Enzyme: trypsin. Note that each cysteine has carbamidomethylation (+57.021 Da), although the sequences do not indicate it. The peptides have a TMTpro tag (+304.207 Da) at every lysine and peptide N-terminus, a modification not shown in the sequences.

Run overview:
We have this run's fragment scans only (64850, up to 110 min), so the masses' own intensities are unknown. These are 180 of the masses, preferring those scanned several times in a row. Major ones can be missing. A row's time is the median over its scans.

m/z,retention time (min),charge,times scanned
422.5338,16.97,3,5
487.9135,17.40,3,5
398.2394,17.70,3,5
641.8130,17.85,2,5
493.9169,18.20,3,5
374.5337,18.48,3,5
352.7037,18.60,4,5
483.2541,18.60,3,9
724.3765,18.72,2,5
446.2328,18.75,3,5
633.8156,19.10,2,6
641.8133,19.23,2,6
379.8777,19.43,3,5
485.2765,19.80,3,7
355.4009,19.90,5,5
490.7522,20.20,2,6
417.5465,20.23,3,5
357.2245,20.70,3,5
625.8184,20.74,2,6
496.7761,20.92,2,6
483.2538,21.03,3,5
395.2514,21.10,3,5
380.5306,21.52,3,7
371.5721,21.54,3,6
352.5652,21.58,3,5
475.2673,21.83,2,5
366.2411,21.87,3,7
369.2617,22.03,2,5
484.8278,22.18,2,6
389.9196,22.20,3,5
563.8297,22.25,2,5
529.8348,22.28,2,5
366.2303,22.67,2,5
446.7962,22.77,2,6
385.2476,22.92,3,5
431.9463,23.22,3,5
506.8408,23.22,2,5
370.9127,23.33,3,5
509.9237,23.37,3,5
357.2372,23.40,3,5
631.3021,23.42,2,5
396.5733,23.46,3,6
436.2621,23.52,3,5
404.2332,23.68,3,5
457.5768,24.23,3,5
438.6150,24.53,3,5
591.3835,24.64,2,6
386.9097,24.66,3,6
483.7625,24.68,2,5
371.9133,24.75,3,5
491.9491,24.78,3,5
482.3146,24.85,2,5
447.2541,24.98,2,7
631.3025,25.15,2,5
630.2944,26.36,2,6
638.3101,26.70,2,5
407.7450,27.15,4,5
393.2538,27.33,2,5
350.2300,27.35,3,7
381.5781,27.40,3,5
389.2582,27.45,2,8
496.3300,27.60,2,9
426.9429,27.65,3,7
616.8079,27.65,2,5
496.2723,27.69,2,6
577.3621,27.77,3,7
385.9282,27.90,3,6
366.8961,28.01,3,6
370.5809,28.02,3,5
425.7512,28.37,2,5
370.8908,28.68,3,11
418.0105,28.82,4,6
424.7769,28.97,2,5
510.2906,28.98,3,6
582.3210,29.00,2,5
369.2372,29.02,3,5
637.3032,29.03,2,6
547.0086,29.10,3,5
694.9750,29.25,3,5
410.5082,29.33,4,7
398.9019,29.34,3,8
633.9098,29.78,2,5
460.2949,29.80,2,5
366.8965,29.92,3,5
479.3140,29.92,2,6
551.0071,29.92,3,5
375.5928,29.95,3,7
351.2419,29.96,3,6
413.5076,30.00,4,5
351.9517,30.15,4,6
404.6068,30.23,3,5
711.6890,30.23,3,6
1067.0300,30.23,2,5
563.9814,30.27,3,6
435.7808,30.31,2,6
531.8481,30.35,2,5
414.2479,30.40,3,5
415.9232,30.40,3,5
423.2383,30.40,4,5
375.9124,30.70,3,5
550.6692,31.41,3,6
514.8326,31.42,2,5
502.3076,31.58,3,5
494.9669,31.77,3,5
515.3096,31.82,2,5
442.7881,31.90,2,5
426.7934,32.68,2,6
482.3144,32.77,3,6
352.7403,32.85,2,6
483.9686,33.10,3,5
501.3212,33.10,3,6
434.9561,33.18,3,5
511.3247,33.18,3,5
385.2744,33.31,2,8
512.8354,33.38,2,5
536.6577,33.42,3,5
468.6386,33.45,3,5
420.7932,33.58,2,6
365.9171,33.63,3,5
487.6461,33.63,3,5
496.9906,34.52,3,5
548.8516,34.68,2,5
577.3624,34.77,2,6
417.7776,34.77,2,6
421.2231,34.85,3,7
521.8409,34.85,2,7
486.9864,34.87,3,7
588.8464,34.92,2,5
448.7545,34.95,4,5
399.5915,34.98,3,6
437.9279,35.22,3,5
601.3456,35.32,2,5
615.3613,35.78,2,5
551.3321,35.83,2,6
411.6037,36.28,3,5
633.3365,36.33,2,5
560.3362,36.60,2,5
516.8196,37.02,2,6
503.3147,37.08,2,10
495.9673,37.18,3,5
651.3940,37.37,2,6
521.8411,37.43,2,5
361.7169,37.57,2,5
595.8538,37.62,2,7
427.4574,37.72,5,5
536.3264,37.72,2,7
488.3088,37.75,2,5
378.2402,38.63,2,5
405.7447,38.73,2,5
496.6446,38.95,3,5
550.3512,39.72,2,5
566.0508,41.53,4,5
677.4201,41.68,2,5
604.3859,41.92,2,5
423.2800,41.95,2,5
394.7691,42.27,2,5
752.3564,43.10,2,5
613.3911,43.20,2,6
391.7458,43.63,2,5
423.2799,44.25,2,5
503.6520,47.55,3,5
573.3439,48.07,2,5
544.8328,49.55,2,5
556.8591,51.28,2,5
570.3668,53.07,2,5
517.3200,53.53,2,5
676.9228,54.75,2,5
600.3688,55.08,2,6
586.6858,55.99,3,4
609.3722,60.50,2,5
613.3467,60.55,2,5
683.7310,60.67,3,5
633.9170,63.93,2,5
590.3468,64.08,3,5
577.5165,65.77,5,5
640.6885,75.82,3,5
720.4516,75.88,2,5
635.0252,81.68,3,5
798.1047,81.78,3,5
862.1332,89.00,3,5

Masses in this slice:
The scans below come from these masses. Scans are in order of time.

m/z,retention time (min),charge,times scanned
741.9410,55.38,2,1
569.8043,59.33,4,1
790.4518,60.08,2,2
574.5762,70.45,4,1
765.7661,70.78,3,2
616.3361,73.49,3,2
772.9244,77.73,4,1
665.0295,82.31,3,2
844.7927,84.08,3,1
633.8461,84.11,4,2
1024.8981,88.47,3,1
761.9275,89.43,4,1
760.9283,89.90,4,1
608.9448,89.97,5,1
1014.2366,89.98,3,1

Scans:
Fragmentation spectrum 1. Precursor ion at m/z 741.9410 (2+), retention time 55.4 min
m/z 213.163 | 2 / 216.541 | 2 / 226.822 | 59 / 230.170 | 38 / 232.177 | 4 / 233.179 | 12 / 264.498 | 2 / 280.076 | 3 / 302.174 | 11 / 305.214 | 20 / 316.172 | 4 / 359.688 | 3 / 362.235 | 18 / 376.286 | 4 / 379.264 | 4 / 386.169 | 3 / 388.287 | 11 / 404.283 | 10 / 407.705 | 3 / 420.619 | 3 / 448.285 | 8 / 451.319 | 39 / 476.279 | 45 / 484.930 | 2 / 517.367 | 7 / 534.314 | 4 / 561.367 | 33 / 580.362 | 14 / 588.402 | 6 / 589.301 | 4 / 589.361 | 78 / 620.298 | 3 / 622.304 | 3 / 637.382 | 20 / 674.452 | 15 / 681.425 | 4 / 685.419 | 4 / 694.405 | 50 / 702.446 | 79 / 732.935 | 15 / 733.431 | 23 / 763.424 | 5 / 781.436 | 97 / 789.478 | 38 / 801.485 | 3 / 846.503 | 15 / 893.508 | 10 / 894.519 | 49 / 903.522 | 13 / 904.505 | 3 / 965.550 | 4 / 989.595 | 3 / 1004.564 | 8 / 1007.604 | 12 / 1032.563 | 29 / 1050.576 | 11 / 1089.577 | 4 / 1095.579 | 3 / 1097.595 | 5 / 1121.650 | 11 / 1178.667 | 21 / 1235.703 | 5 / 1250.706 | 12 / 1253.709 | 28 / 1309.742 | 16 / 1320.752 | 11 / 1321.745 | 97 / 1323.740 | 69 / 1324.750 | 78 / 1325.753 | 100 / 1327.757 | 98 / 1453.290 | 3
Fragment ions: 305.214 is cleaved tag, 362.235 is b1, 448.285 is a2, 451.319 is y1, 476.279 is b2, 561.367 is a3, 580.362 is y2, 589.361 is b3, 637.382 is y3, 674.452 is a4, 685.419 is b4-NH3, 694.405 is y4, 702.446 is b4, 732.935 is precursor-H2O^2, 733.431 is precursor-NH3^2, 763.424 is y5-H2O, 781.436 is y5, 789.478 is b5, 846.503 is b6, 894.519 is y6, 903.522 is b7, 989.595 is y7-H2O, 1004.564 is a8, 1007.604 is y7, 1032.563 is b8, 1121.650 is y8
Leading candidate: GNLLSGGEK
Est. probability: 99%

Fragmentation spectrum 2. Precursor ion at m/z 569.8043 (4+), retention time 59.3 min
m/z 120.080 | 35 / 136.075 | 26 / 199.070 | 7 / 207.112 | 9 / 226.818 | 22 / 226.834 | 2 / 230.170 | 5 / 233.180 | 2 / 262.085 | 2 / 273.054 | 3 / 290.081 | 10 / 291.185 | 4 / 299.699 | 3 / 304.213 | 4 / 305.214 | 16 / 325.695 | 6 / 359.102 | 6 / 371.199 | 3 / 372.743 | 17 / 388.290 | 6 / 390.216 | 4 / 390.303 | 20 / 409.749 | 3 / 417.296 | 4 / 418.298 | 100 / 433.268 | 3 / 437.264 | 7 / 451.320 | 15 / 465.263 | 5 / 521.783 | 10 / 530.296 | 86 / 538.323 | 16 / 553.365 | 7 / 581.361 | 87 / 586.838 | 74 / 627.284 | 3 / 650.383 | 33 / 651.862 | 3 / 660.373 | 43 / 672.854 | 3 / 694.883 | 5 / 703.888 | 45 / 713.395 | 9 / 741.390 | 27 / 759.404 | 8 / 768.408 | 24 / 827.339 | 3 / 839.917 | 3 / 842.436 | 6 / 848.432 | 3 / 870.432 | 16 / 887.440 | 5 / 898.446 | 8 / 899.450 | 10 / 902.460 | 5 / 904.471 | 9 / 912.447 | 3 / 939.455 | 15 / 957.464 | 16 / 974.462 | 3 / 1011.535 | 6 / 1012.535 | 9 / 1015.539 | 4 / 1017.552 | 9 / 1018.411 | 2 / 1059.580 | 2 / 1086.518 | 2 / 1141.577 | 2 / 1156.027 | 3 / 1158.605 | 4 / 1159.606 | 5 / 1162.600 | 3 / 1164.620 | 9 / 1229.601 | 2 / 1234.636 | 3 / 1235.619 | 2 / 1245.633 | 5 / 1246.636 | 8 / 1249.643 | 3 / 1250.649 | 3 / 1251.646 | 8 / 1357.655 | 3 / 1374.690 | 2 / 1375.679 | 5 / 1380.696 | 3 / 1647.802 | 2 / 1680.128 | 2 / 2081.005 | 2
Fragment ions: 120.080 is imm(F), 136.075 is imm(Y), 262.085 is int CE-CO, 290.081 is int CE, 304.213 is y2^2, 305.214 is cleaved tag, 372.743 is y3^2, 390.303 is a1, 418.298 is b1, 437.264 is y4^2, 451.320 is y1, 521.783 is y6-NH3^2, 530.296 is y6^2, 553.365 is a2, 581.361 is b2, 586.838 is y7^2, 651.862 is y8-NH3^2, 660.373 is y8^2, 694.883 is y9-H2O^2, 703.888 is y9^2, 713.395 is a3, 741.390 is b3, 759.404 is y10-H2O^2, 768.408 is y10^2, 839.917 is y11-NH3^2, 842.436 is a4, 848.432 is y11^2, 870.432 is b4, 939.455 is b5-H2O, 957.464 is b5, 1059.580 is y6, 1086.518 is b6-H2O
Leading candidate: IYCESFLGEEHRK
Est. probability: 99%

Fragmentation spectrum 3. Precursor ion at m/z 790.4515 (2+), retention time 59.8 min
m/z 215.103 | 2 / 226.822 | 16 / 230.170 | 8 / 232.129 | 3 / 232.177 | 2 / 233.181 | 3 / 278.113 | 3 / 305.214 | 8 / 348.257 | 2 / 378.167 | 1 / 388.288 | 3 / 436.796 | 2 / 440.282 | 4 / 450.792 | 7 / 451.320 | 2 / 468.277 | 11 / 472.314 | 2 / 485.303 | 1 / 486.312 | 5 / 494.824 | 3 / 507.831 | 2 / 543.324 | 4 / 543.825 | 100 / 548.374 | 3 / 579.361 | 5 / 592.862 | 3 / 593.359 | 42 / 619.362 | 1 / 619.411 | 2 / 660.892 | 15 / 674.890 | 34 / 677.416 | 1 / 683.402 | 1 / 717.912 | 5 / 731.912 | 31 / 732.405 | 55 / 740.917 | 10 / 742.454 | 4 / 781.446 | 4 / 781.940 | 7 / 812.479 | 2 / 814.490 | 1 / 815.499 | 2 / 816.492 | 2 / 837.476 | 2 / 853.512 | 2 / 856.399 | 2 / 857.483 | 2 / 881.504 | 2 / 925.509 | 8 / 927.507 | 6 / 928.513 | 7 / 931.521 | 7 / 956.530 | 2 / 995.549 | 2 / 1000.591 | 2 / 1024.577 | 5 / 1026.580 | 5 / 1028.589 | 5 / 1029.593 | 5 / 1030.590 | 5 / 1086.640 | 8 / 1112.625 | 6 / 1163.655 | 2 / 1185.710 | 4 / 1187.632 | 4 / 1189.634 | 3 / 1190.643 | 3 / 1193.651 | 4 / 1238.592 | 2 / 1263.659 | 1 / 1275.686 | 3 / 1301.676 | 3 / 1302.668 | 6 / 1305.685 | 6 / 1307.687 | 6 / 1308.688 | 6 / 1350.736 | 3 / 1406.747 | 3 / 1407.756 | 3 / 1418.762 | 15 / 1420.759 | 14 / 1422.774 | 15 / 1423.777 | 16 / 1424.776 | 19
Fragment ions: 215.103 is y2-NH3, 232.129 is y2, 305.214 is cleaved tag, 378.167 is y3-NH3, 440.282 is a1, 468.277 is b1, 543.825 is b4^2, 593.359 is b5^2, 674.890 is b6^2, 731.912 is b7^2, 781.446 is precursor-H2O^2, 781.940 is precursor-NH3^2, 1086.640 is b4, 1112.625 is y7, 1185.710 is b5
Leading candidate: YKADVYNV
Est. probability: 85%
Could also be: none of these (prob. 15%)

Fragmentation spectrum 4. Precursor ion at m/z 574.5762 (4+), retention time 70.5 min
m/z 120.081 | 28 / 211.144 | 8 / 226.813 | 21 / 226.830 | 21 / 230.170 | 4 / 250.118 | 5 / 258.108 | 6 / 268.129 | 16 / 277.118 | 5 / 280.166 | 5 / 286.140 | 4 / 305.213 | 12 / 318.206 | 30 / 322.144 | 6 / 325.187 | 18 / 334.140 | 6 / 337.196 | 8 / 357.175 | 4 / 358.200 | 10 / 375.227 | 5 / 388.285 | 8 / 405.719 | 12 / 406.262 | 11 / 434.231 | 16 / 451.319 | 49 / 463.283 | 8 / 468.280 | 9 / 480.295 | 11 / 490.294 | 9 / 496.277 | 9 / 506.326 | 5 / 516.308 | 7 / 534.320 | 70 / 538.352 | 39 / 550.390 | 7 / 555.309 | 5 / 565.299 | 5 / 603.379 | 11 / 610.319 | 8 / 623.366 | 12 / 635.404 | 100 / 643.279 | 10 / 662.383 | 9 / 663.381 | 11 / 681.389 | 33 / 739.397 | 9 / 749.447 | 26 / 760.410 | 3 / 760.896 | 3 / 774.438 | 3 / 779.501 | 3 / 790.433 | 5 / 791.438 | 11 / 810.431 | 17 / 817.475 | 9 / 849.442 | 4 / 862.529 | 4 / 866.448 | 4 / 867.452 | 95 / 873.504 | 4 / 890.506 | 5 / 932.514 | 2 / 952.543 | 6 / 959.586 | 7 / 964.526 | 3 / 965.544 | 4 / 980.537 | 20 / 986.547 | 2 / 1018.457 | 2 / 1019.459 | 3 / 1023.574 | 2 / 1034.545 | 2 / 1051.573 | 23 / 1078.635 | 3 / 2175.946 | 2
Fragment ions: 120.081 is imm(F), 211.144 is int PI, 268.129 is int PTS-H2O, 277.118 is int FE, 286.140 is int PTS, 305.213 is cleaved tag, 318.206 is y3^2, 325.187 is int PIN, 334.140 is int FEG, 357.175 is int APTS, 375.227 is y4^2, 406.262 is b1, 451.319 is y1, 480.295 is y6^2, 496.277 is int PTSPI, 506.326 is a2, 516.308 is b2-H2O, 534.320 is b2, 538.352 is y2, 610.319 is int PTSPIN, 635.404 is y3, 663.381 is b3-H2O, 681.389 is b3, 749.447 is y4, 810.431 is b4, 849.442 is b5-H2O, 862.529 is y5, 867.452 is b5, 952.543 is a6, 959.586 is y6, 980.537 is b6, 1023.574 is a7, 1034.545 is b7-NH3, 1051.573 is b7
Leading candidate: TQFEGLAPTSPINPSK
Est. probability: 99%

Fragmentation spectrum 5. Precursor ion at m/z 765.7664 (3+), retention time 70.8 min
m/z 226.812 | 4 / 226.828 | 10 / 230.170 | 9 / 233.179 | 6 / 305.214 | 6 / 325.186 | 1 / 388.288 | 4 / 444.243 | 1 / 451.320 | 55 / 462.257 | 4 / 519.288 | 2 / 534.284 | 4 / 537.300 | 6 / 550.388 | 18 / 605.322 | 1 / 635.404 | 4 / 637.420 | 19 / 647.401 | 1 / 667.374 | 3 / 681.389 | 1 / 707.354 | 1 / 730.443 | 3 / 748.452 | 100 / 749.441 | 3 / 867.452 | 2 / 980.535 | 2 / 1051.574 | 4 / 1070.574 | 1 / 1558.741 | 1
The same neutral mass as scan 4, in a different charge state and at about the same time. The peaks in common include that scan's b3, b5, b6, b7, y1, y3 and y4.
Fragment ions: 305.214 is cleaved tag, 325.186 is int PIN, 451.320 is y1, 635.404 is y3, 681.389 is b3, 749.441 is y4, 867.452 is b5, 980.535 is b6, 1051.574 is b7
Leading candidate: TQFEGLAPTSPINPSK
Est. probability: 90%

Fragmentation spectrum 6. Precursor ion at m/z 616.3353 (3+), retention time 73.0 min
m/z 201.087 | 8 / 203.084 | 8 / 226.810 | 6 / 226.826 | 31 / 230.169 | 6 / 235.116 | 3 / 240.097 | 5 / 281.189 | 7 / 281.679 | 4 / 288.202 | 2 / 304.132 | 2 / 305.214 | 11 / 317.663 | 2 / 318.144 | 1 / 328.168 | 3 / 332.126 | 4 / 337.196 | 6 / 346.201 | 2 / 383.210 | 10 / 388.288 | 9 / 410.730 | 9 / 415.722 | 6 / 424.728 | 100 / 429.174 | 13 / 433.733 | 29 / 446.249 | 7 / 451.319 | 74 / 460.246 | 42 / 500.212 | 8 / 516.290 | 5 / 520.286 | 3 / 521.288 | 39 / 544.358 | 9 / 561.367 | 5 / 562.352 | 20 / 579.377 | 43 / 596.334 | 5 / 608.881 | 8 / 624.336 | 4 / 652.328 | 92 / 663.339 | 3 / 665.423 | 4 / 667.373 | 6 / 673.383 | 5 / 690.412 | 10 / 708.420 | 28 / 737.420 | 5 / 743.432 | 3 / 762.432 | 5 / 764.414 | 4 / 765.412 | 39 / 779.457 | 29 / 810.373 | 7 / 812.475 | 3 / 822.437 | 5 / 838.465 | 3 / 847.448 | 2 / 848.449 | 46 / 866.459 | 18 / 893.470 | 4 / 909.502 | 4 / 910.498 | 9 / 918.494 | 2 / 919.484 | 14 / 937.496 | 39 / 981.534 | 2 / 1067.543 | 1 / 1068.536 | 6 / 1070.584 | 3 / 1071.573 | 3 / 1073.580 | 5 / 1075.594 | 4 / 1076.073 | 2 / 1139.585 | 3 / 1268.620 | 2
Fragment ions: 201.087 is int AE, 203.084 is int AM, 281.679 is y2-NH3^2, 304.132 is int TAM, 305.214 is cleaved tag, 332.126 is int MAE, 346.201 is y3-NH3^2, 451.319 is y1, 521.288 is b2, 561.367 is y2-H2O, 562.352 is y2-NH3, 579.377 is y2, 624.336 is a3, 652.328 is b3, 690.412 is y3-H2O, 708.420 is y3, 737.420 is a4, 762.432 is y4-NH3, 765.412 is b4, 779.457 is y4, 838.465 is a5, 848.449 is b5-H2O, 866.459 is b5, 893.470 is y5-NH3, 909.502 is a6, 910.498 is y5, 919.484 is b6-H2O, 937.496 is b6, 981.534 is y6, 1068.536 is b7, 1268.620 is b9
Leading candidate: TDMLTAMAEQK
Est. probability: 99%

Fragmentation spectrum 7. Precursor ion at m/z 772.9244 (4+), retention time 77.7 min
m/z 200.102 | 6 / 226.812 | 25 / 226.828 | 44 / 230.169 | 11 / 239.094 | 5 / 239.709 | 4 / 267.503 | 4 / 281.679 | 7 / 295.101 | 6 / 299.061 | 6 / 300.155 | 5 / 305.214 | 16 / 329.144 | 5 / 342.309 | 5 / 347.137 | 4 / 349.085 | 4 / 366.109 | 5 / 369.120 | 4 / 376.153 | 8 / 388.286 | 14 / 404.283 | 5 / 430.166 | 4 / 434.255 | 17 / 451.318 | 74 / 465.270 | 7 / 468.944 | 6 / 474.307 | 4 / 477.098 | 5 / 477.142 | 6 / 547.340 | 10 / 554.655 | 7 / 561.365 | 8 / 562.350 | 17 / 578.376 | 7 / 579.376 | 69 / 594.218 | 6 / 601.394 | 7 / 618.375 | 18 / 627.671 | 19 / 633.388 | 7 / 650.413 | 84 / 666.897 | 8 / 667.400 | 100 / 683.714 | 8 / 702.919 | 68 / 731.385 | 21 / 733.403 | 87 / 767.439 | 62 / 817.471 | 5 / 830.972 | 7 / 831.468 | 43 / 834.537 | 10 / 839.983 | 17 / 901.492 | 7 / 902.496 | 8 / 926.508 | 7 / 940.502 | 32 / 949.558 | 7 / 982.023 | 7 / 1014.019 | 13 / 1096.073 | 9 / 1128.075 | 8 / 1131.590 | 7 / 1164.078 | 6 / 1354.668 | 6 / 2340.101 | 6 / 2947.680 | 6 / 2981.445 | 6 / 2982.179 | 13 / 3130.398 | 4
Fragment ions: 200.102 is int AQ, 281.679 is y2-NH3^2, 300.155 is int IAD, 305.214 is cleaved tag, 329.144 is int AEQ, 347.137 is int QW(diox), 366.109 is int W(diox)M(ox), 376.153 is int M(ox)LD, 434.255 is b1, 451.318 is y1, 547.340 is b2, 561.365 is y2-H2O, 562.350 is y2-NH3, 579.376 is y2, 594.218 is int W(diox)M(ox)LD, 601.394 is int PAK, 618.375 is b3, 633.388 is y3-NH3, 650.413 is y3, 667.400 is b7^2, 702.919 is b8^2, 733.403 is b4, 767.439 is b9^2, 831.468 is b10^2, 834.537 is y5, 901.492 is b6, 940.502 is b11^2, 949.558 is y6, 1014.019 is b12^2, 1128.075 is b14^2
Leading candidate: EIADPAKAEQW(diox)M(ox)LDALAQK
Est. probability: 85%
Could also be: none of these (prob. 15%)

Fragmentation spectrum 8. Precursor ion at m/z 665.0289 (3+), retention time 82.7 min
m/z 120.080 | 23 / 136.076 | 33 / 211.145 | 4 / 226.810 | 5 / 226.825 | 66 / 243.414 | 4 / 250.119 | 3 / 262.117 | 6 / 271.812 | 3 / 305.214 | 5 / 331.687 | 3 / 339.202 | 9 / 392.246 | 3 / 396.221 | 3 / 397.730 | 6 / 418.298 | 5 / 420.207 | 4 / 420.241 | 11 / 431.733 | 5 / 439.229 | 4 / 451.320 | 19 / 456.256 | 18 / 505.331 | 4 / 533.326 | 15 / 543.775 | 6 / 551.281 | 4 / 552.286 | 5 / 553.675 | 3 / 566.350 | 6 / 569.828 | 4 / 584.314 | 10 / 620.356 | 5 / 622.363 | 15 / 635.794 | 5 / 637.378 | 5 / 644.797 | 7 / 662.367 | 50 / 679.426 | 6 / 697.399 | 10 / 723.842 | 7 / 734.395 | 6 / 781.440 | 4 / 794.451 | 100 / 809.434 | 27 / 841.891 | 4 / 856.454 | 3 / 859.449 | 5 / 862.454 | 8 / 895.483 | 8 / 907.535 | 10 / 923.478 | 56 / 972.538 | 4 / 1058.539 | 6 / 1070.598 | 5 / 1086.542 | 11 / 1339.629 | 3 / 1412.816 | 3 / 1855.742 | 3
Fragment ions: 120.080 is imm(F), 136.076 is imm(Y), 211.145 is int LP, 262.117 is int FN, 305.214 is cleaved tag, 339.202 is int PIQ, 392.246 is a1, 397.730 is y7^2, 420.241 is b1, 439.229 is y4-NH3, 456.256 is y4, 505.331 is a2, 533.326 is b2, 584.314 is y5, 662.367 is b3, 697.399 is y6, 781.440 is a4, 794.451 is y7, 809.434 is b4, 895.483 is a5, 907.535 is y8, 923.478 is b5, 1070.598 is y9, 1086.542 is b6
Leading candidate: DLEFNYLPIQPSPR
Est. probability: 99%

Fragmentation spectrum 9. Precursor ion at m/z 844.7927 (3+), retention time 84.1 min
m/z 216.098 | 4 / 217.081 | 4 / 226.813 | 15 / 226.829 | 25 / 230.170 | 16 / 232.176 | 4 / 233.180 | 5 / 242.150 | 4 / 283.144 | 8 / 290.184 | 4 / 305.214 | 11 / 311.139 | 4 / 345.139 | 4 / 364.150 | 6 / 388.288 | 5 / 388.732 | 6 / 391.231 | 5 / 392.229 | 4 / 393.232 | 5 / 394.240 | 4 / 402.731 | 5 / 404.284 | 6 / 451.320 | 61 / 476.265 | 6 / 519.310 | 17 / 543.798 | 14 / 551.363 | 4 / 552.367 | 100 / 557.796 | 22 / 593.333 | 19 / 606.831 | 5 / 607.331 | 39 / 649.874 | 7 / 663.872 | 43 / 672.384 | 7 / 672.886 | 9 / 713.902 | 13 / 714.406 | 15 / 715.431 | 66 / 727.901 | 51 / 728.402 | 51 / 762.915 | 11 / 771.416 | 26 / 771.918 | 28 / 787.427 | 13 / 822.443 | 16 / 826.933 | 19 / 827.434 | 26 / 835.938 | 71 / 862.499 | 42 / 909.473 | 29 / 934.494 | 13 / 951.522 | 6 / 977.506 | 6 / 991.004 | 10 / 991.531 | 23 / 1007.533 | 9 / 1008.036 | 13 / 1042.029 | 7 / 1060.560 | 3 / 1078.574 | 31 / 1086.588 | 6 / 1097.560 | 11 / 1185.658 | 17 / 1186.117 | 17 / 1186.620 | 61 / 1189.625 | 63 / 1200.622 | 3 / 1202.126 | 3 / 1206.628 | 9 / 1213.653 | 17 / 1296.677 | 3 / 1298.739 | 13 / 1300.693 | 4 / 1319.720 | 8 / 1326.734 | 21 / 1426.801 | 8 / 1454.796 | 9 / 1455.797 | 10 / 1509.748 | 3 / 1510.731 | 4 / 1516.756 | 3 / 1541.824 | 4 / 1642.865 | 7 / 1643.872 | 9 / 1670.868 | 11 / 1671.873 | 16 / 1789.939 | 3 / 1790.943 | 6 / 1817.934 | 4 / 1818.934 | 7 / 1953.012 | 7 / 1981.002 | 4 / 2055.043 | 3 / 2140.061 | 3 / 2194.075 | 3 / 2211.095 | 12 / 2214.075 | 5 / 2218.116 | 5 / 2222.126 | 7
Fragment ions: 216.098 is int QS, 217.081 is int SE, 242.150 is int LQ, 283.144 is int FY-CO, 305.214 is cleaved tag, 311.139 is int FY, 345.139 is int QSE, 364.150 is int SEF, 402.731 is b4^2, 404.284 is b1, 451.320 is y1, 476.265 is b5^2, 519.310 is b2, 552.367 is y2, 557.796 is b6^2, 607.331 is b7^2, 663.872 is b8^2, 715.431 is y3, 727.901 is b9^2, 728.402 is b9^2 M+1, 771.416 is b10^2, 771.918 is b10^2 M+1, 787.427 is b4-NH3, 826.933 is b11-H2O^2, 827.434 is b11-H2O^2 M+1, 835.938 is b11^2, 862.499 is y4, 909.473 is b12^2, 934.494 is b5-NH3, 951.522 is b5, 991.004 is b13^2, 1007.533 is y13^2, 1008.036 is y13^2 M+1, 1060.560 is y6-H2O, 1078.574 is y6, 1097.560 is b6-NH3, 1185.658 is a7, 1206.628 is y7, 1213.653 is b7, 1298.739 is a8, 1319.720 is y8, 1326.734 is b8, 1426.801 is a9, 1454.796 is b9, 1455.797 is b9 M+1, 1541.824 is b10, 1642.865 is a11, 1643.872 is a11 M+1, 1670.868 is b11, 1671.873 is b11 M+1, 1789.939 is a12, 1790.943 is a12 M+1, 1817.934 is b12, 1818.934 is b12 M+1, 1953.012 is a13, 1981.002 is b13
Leading candidate: VDREFYVLQSEFYTK
Est. probability: 99%

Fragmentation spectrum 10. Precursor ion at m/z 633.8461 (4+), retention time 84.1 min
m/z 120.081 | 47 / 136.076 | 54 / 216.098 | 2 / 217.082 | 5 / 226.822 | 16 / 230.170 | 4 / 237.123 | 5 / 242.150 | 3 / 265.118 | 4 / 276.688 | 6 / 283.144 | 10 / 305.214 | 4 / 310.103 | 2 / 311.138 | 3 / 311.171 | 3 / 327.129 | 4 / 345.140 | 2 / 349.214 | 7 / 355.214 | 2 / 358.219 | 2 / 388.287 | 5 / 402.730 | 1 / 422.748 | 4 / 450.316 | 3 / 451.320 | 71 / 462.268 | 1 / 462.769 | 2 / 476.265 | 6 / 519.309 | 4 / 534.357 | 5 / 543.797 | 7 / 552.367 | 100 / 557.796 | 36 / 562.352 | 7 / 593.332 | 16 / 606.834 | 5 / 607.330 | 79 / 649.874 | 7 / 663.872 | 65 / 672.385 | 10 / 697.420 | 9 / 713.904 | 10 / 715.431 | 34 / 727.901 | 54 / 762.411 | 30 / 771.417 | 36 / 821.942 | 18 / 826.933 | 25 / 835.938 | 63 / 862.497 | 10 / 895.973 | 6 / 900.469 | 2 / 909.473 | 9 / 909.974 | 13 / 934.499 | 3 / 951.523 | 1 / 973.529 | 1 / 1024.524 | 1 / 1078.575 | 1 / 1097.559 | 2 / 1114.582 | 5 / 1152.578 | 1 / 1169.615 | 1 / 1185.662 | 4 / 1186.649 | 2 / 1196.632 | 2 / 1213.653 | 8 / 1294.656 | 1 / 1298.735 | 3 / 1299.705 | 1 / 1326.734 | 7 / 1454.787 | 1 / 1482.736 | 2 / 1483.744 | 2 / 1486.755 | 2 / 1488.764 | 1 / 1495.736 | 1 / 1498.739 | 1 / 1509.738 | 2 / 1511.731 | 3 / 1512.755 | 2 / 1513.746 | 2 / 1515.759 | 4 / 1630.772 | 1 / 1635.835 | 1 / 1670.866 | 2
Same neutral mass as scan 9, in a different charge state and at about the same time. Shared peaks include scan 9's b11, b11^2, b12^2, y1, y2, y3, y4 and y6.
Fragment ions: 120.081 is imm(F), 136.076 is imm(Y), 216.098 is int QS, 217.082 is int SE, 237.123 is int YT-CO, 242.150 is int LQ, 265.118 is int YT, 276.688 is y2^2, 283.144 is int FY-CO, 305.214 is cleaved tag, 311.138 is int FY, 327.129 is int QSE-H2O, 345.140 is int QSE, 349.214 is y3-H2O^2, 358.219 is y3^2, 402.730 is b4^2, 422.748 is y4-H2O^2, 451.320 is y1, 476.265 is b5^2, 519.309 is b2, 534.357 is y2-H2O, 552.367 is y2, 557.796 is b6^2, 607.330 is b7^2, 663.872 is b8^2, 697.420 is y3-H2O, 715.431 is y3, 727.901 is b9^2, 762.411 is b10-H2O^2, 771.417 is b10^2, 826.933 is b11-H2O^2, 835.938 is b11^2, 862.497 is y4, 900.469 is b12-H2O^2, 909.473 is b12^2, 909.974 is b12^2 M+1, 934.499 is b5-NH3, 951.523 is b5, 973.529 is y5-H2O, 1078.575 is y6, 1097.559 is b6-NH3, 1114.582 is b6, 1185.662 is a7, 1196.632 is b7-NH3, 1213.653 is b7, 1298.735 is a8, 1326.734 is b8, 1454.787 is b9, 1670.866 is b11
Leading candidate: VDREFYVLQSEFYTK
Est. probability: 99%

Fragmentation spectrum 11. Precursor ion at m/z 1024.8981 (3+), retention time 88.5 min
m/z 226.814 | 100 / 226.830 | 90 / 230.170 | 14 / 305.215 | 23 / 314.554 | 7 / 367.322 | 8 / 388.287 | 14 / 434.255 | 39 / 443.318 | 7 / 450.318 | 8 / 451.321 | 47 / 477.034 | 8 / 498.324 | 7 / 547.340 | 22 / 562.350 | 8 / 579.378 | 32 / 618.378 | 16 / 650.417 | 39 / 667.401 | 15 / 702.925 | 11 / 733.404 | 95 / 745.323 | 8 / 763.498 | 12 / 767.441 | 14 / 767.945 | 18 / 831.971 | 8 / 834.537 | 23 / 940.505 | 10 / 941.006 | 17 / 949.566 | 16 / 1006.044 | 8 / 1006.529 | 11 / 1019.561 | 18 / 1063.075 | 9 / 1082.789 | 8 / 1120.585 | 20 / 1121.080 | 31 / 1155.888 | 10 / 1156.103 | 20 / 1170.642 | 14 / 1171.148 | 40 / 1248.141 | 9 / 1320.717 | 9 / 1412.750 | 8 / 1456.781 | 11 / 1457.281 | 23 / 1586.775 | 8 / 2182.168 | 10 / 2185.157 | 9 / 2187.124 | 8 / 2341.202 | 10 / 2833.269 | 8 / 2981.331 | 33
Relative to scan 7, this peptide measures about 16.00 Da lighter. The peaks in common include that scan's b8^2, b9^2, b11^2, y1, y2, y3, y5 and y6.
Fragment ions: 305.215 is cleaved tag, 434.255 is b1, 451.321 is y1, 547.340 is b2, 562.350 is y2-NH3, 579.378 is y2, 618.378 is b3, 650.417 is y3, 667.401 is b7^2, 702.925 is b8^2, 733.404 is b4, 763.498 is y4, 767.441 is b9^2, 767.945 is b9^2 M+1, 834.537 is y5, 940.505 is b11^2, 941.006 is b11^2 M+1, 949.566 is y6, 1170.642 is y15^2
Leading candidate: EIADPAKAEQW(diox)MLDALAQK
Est. probability: 85%
Could also be: none of these (prob. 15%)

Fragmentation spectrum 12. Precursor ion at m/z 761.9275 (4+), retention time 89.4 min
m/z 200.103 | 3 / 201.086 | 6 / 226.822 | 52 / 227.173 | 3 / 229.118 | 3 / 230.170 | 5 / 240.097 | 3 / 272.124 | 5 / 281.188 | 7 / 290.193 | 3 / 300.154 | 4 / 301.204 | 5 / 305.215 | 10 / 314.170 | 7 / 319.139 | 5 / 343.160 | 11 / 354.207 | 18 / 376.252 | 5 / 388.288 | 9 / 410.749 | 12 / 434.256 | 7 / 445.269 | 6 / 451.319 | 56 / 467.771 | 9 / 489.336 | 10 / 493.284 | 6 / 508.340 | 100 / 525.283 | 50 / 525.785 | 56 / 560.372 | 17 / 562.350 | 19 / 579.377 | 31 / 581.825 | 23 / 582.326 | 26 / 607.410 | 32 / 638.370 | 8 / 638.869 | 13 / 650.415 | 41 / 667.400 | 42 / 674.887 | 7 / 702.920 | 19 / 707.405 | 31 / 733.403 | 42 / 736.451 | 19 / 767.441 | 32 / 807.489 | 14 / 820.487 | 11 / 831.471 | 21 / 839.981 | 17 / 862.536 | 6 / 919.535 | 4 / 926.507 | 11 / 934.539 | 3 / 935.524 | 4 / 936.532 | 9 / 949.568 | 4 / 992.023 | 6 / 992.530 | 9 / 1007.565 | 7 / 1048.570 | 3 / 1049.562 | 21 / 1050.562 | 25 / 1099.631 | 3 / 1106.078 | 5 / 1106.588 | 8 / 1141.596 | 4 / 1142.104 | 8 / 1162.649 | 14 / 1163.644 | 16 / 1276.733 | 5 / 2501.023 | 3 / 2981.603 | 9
Against scan 11, the neutral mass is about 27.99 Da lighter. The peaks in common include scan 11's b4, b7^2, b8^2, b9^2, y1, y2, y3 and y6. Shifted by that mass, divided by the ion's charge: that scan's b11^2 to 926.507.
Fragment ions: 290.193 is y2^2, 300.154 is int IAD, 305.215 is cleaved tag, 434.256 is b1, 451.319 is y1, 562.350 is y2-NH3, 579.377 is y2, 650.415 is y3, 667.400 is b7^2, 702.920 is b8^2, 733.403 is b4, 767.441 is b9^2, 831.471 is b10^2, 926.507 is b11^2, 949.568 is y6, 992.023 is b12^2, 992.530 is b12^2 M+1, 1048.570 is b13^2, 1106.078 is b14^2, 1106.588 is b14^2 M+1, 1141.596 is b15^2, 1142.104 is b15^2 M+1
Leading candidate: EIADPAKAEQW(kyn)MLDALAQK
Est. probability: 85%
Could also be: none of these (prob. 15%)

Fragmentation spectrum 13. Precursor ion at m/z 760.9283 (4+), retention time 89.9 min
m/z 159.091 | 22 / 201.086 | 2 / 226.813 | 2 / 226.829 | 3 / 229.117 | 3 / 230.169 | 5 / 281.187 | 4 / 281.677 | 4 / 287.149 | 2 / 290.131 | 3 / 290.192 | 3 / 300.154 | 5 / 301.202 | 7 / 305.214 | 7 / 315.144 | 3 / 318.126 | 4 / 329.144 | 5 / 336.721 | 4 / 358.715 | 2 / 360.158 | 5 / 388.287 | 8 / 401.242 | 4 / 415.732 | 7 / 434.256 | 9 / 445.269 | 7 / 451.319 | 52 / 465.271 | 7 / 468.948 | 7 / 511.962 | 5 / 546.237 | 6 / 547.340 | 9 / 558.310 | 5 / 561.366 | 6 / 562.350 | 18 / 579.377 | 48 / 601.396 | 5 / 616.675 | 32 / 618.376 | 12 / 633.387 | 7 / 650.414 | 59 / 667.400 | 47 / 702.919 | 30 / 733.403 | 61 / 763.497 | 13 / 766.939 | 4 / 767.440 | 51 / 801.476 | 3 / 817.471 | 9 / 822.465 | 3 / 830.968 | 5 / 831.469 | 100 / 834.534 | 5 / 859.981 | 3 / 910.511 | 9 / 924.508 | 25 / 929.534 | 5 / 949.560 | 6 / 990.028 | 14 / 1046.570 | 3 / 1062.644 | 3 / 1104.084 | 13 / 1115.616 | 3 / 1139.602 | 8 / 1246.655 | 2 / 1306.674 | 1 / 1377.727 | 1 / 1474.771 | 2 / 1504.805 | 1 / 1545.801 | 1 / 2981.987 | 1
Relative to scan 12, the neutral mass is about 4.00 Da lighter. The peaks in common include that scan's b8^2, b9^2, b10^2, y1, y2, y2^2, y3 and y6. Moved by the same mass, divided by the ion's charge: that scan's b11^2 to 924.508, b12^2 to 990.028, b13^2 to 1046.570, b14^2 to 1104.084, b15^2 to 1139.602.
Fragment ions: 159.091 is imm(W), 201.086 is int AE, 229.117 is int LD, 281.677 is y2-NH3^2, 287.149 is int QW-CO, 290.131 is int WM-CO, 290.192 is y2^2, 300.154 is int IAD, 305.214 is cleaved tag, 315.144 is int QW, 318.126 is int WM, 329.144 is int AEQ, 360.158 is int MLD, 434.256 is b1, 451.319 is y1, 546.237 is int WMLD, 547.340 is b2, 561.366 is y2-H2O, 562.350 is y2-NH3, 579.377 is y2, 601.396 is int PAK, 618.376 is b3, 633.387 is y3-NH3, 650.414 is y3, 667.400 is b7^2, 702.919 is b8^2, 733.403 is b4, 763.497 is y4, 767.440 is b9^2, 801.476 is int PAKAE, 822.465 is b10-H2O^2, 831.469 is b10^2, 834.534 is y5, 924.508 is b11^2, 929.534 is int PAKAEQ, 949.560 is y6, 990.028 is b12^2, 1046.570 is b13^2, 1062.644 is y7, 1104.084 is b14^2, 1139.602 is b15^2
Leading candidate: EIADPAKAEQWMLDALAQK
Est. probability: 65%
Could also be: EIADPAKAEQWMIDALAQK (prob. 35%)
The sequence fits with Ile and with Leu.

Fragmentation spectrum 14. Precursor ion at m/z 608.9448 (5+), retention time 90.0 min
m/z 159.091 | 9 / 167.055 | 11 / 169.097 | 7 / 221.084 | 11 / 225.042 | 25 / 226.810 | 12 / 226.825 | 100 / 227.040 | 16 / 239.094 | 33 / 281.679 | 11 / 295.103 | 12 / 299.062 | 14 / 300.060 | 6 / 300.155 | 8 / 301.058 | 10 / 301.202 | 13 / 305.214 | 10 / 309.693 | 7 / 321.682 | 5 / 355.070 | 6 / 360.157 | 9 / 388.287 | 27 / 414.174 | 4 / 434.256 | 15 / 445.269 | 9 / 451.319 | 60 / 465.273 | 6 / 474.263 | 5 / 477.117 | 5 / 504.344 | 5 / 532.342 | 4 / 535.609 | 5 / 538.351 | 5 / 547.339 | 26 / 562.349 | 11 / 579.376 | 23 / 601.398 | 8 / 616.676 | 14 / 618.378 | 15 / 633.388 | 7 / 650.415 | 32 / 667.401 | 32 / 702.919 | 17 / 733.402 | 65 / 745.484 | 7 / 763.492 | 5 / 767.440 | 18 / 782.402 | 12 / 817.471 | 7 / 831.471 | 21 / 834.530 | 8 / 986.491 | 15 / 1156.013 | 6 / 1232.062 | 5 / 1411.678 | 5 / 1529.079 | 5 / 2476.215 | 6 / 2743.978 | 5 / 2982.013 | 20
Relative to scan 12, this peptide measures about 3.99 Da lighter. Recurring here: scan 12's b4, b7^2, b8^2, b9^2, b10^2, y1, y2 and y3.
Fragment ions: 159.091 is imm(W), 169.097 is int PA, 281.679 is y2-NH3^2, 300.155 is int IAD, 305.214 is cleaved tag, 360.157 is int MLD, 434.256 is b1, 451.319 is y1, 504.344 is int AK, 547.339 is b2, 562.349 is y2-NH3, 579.376 is y2, 601.398 is int PAK, 618.378 is b3, 633.388 is y3-NH3, 650.415 is y3, 667.401 is b7^2, 702.919 is b8^2, 733.402 is b4, 745.484 is y4-H2O, 763.492 is y4, 767.440 is b9^2, 831.471 is b10^2, 834.530 is y5
Leading candidate: EIADPAKAEQWMLDALAQK
Est. probability: 65%
Could also be: EIADPAKAEQWMIDALAQK (prob. 35%)
The sequence fits with Ile and with Leu.

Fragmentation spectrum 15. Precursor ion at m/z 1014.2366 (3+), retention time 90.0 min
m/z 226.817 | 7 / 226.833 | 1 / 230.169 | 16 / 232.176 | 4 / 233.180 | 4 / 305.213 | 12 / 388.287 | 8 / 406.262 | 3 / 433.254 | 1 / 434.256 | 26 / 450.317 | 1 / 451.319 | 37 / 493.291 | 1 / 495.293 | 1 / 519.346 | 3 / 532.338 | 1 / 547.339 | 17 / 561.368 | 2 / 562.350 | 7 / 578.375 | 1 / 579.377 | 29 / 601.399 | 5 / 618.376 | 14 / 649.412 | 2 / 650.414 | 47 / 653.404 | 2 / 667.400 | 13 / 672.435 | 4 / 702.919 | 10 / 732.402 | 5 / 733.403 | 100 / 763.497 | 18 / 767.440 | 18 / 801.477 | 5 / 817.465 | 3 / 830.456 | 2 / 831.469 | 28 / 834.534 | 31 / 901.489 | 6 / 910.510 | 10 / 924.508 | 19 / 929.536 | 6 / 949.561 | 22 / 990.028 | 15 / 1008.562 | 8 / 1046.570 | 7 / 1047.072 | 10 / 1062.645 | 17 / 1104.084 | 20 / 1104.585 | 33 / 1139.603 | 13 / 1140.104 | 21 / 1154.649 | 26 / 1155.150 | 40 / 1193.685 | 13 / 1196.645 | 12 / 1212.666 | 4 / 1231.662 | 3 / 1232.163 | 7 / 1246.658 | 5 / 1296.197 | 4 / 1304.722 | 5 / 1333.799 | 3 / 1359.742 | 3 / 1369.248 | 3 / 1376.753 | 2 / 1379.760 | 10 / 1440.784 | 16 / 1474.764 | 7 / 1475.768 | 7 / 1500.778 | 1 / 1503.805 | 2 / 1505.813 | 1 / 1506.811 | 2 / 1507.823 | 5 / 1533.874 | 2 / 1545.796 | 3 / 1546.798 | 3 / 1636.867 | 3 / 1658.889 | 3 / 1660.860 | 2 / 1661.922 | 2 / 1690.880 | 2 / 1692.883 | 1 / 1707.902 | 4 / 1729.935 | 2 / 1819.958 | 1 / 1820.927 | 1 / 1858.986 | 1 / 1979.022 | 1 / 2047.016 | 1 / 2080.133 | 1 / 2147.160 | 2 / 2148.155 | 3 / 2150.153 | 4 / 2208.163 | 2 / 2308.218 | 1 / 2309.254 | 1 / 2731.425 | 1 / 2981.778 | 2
Against scan 12, this peptide measures about 3.99 Da lighter. Shared peaks include scan 12's b7^2, b8^2, b9^2, b10^2, y1, y2, y3 and y6. Shifted by that mass, divided by the ion's charge: scan 12's b11^2 to 924.508, b12^2 to 990.028, b13^2 to 1046.570, b14^2 to 1104.084, b15^2 to 1139.603.
Fragment ions: 305.213 is cleaved tag, 406.262 is a1, 434.256 is b1, 451.319 is y1, 519.346 is a2, 547.339 is b2, 561.368 is y2-H2O, 562.350 is y2-NH3, 579.377 is y2, 601.399 is int PAK, 618.376 is b3, 650.414 is y3, 667.400 is b7^2, 672.435 is int PAKA, 702.919 is b8^2, 733.403 is b4, 763.497 is y4, 767.440 is b9^2, 801.477 is int PAKAE, 830.456 is b5, 831.469 is b10^2, 834.534 is y5, 901.489 is b6, 924.508 is b11^2, 929.536 is int PAKAEQ, 949.561 is y6, 990.028 is b12^2, 1008.562 is precursor-NH3^3, 1046.570 is b13^2, 1047.072 is b13^2 M+1, 1062.645 is y7, 1104.084 is b14^2, 1104.585 is b14^2 M+1, 1139.603 is b15^2, 1140.104 is b15^2 M+1, 1154.649 is y15^2, 1155.150 is y15^2 M+1, 1193.685 is y8, 1231.662 is b17^2, 1232.163 is b17^2 M+1, 1333.799 is b7, 1379.760 is y9, 1507.823 is y10, 1533.874 is b9, 1636.867 is y11, 1661.922 is b10, 1690.880 is y12-NH3, 1707.902 is y12
Leading candidate: EIADPAKAEQWMLDALAQK
Est. probability: 65%
Could also be: EIADPAKAEQWMIDALAQK (prob. 35%)
The sequence fits with Ile and with Leu.

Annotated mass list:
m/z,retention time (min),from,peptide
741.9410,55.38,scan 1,GNLLSGGEK
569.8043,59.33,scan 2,IYCESFLGEEHRK
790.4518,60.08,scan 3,YKADVYNV
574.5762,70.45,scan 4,TQFEGLAPTSPINPSK
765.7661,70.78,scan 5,TQFEGLAPTSPINPSK
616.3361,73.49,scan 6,TDMLTAMAEQK
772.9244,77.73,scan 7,EIADPAKAEQW(diox)M(ox)LDALAQK
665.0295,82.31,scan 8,DLEFNYLPIQPSPR
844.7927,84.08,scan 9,VDREFYVLQSEFYTK
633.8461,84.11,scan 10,VDREFYVLQSEFYTK
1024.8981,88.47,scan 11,EIADPAKAEQW(diox)MLDALAQK
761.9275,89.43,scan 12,EIADPAKAEQW(kyn)MLDALAQK
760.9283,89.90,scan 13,EIADPAKAEQWMLDALAQK (I or L uncertain)
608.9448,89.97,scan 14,EIADPAKAEQWMLDALAQK (I or L uncertain)
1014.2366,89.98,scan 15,EIADPAKAEQWMLDALAQK (I or L uncertain)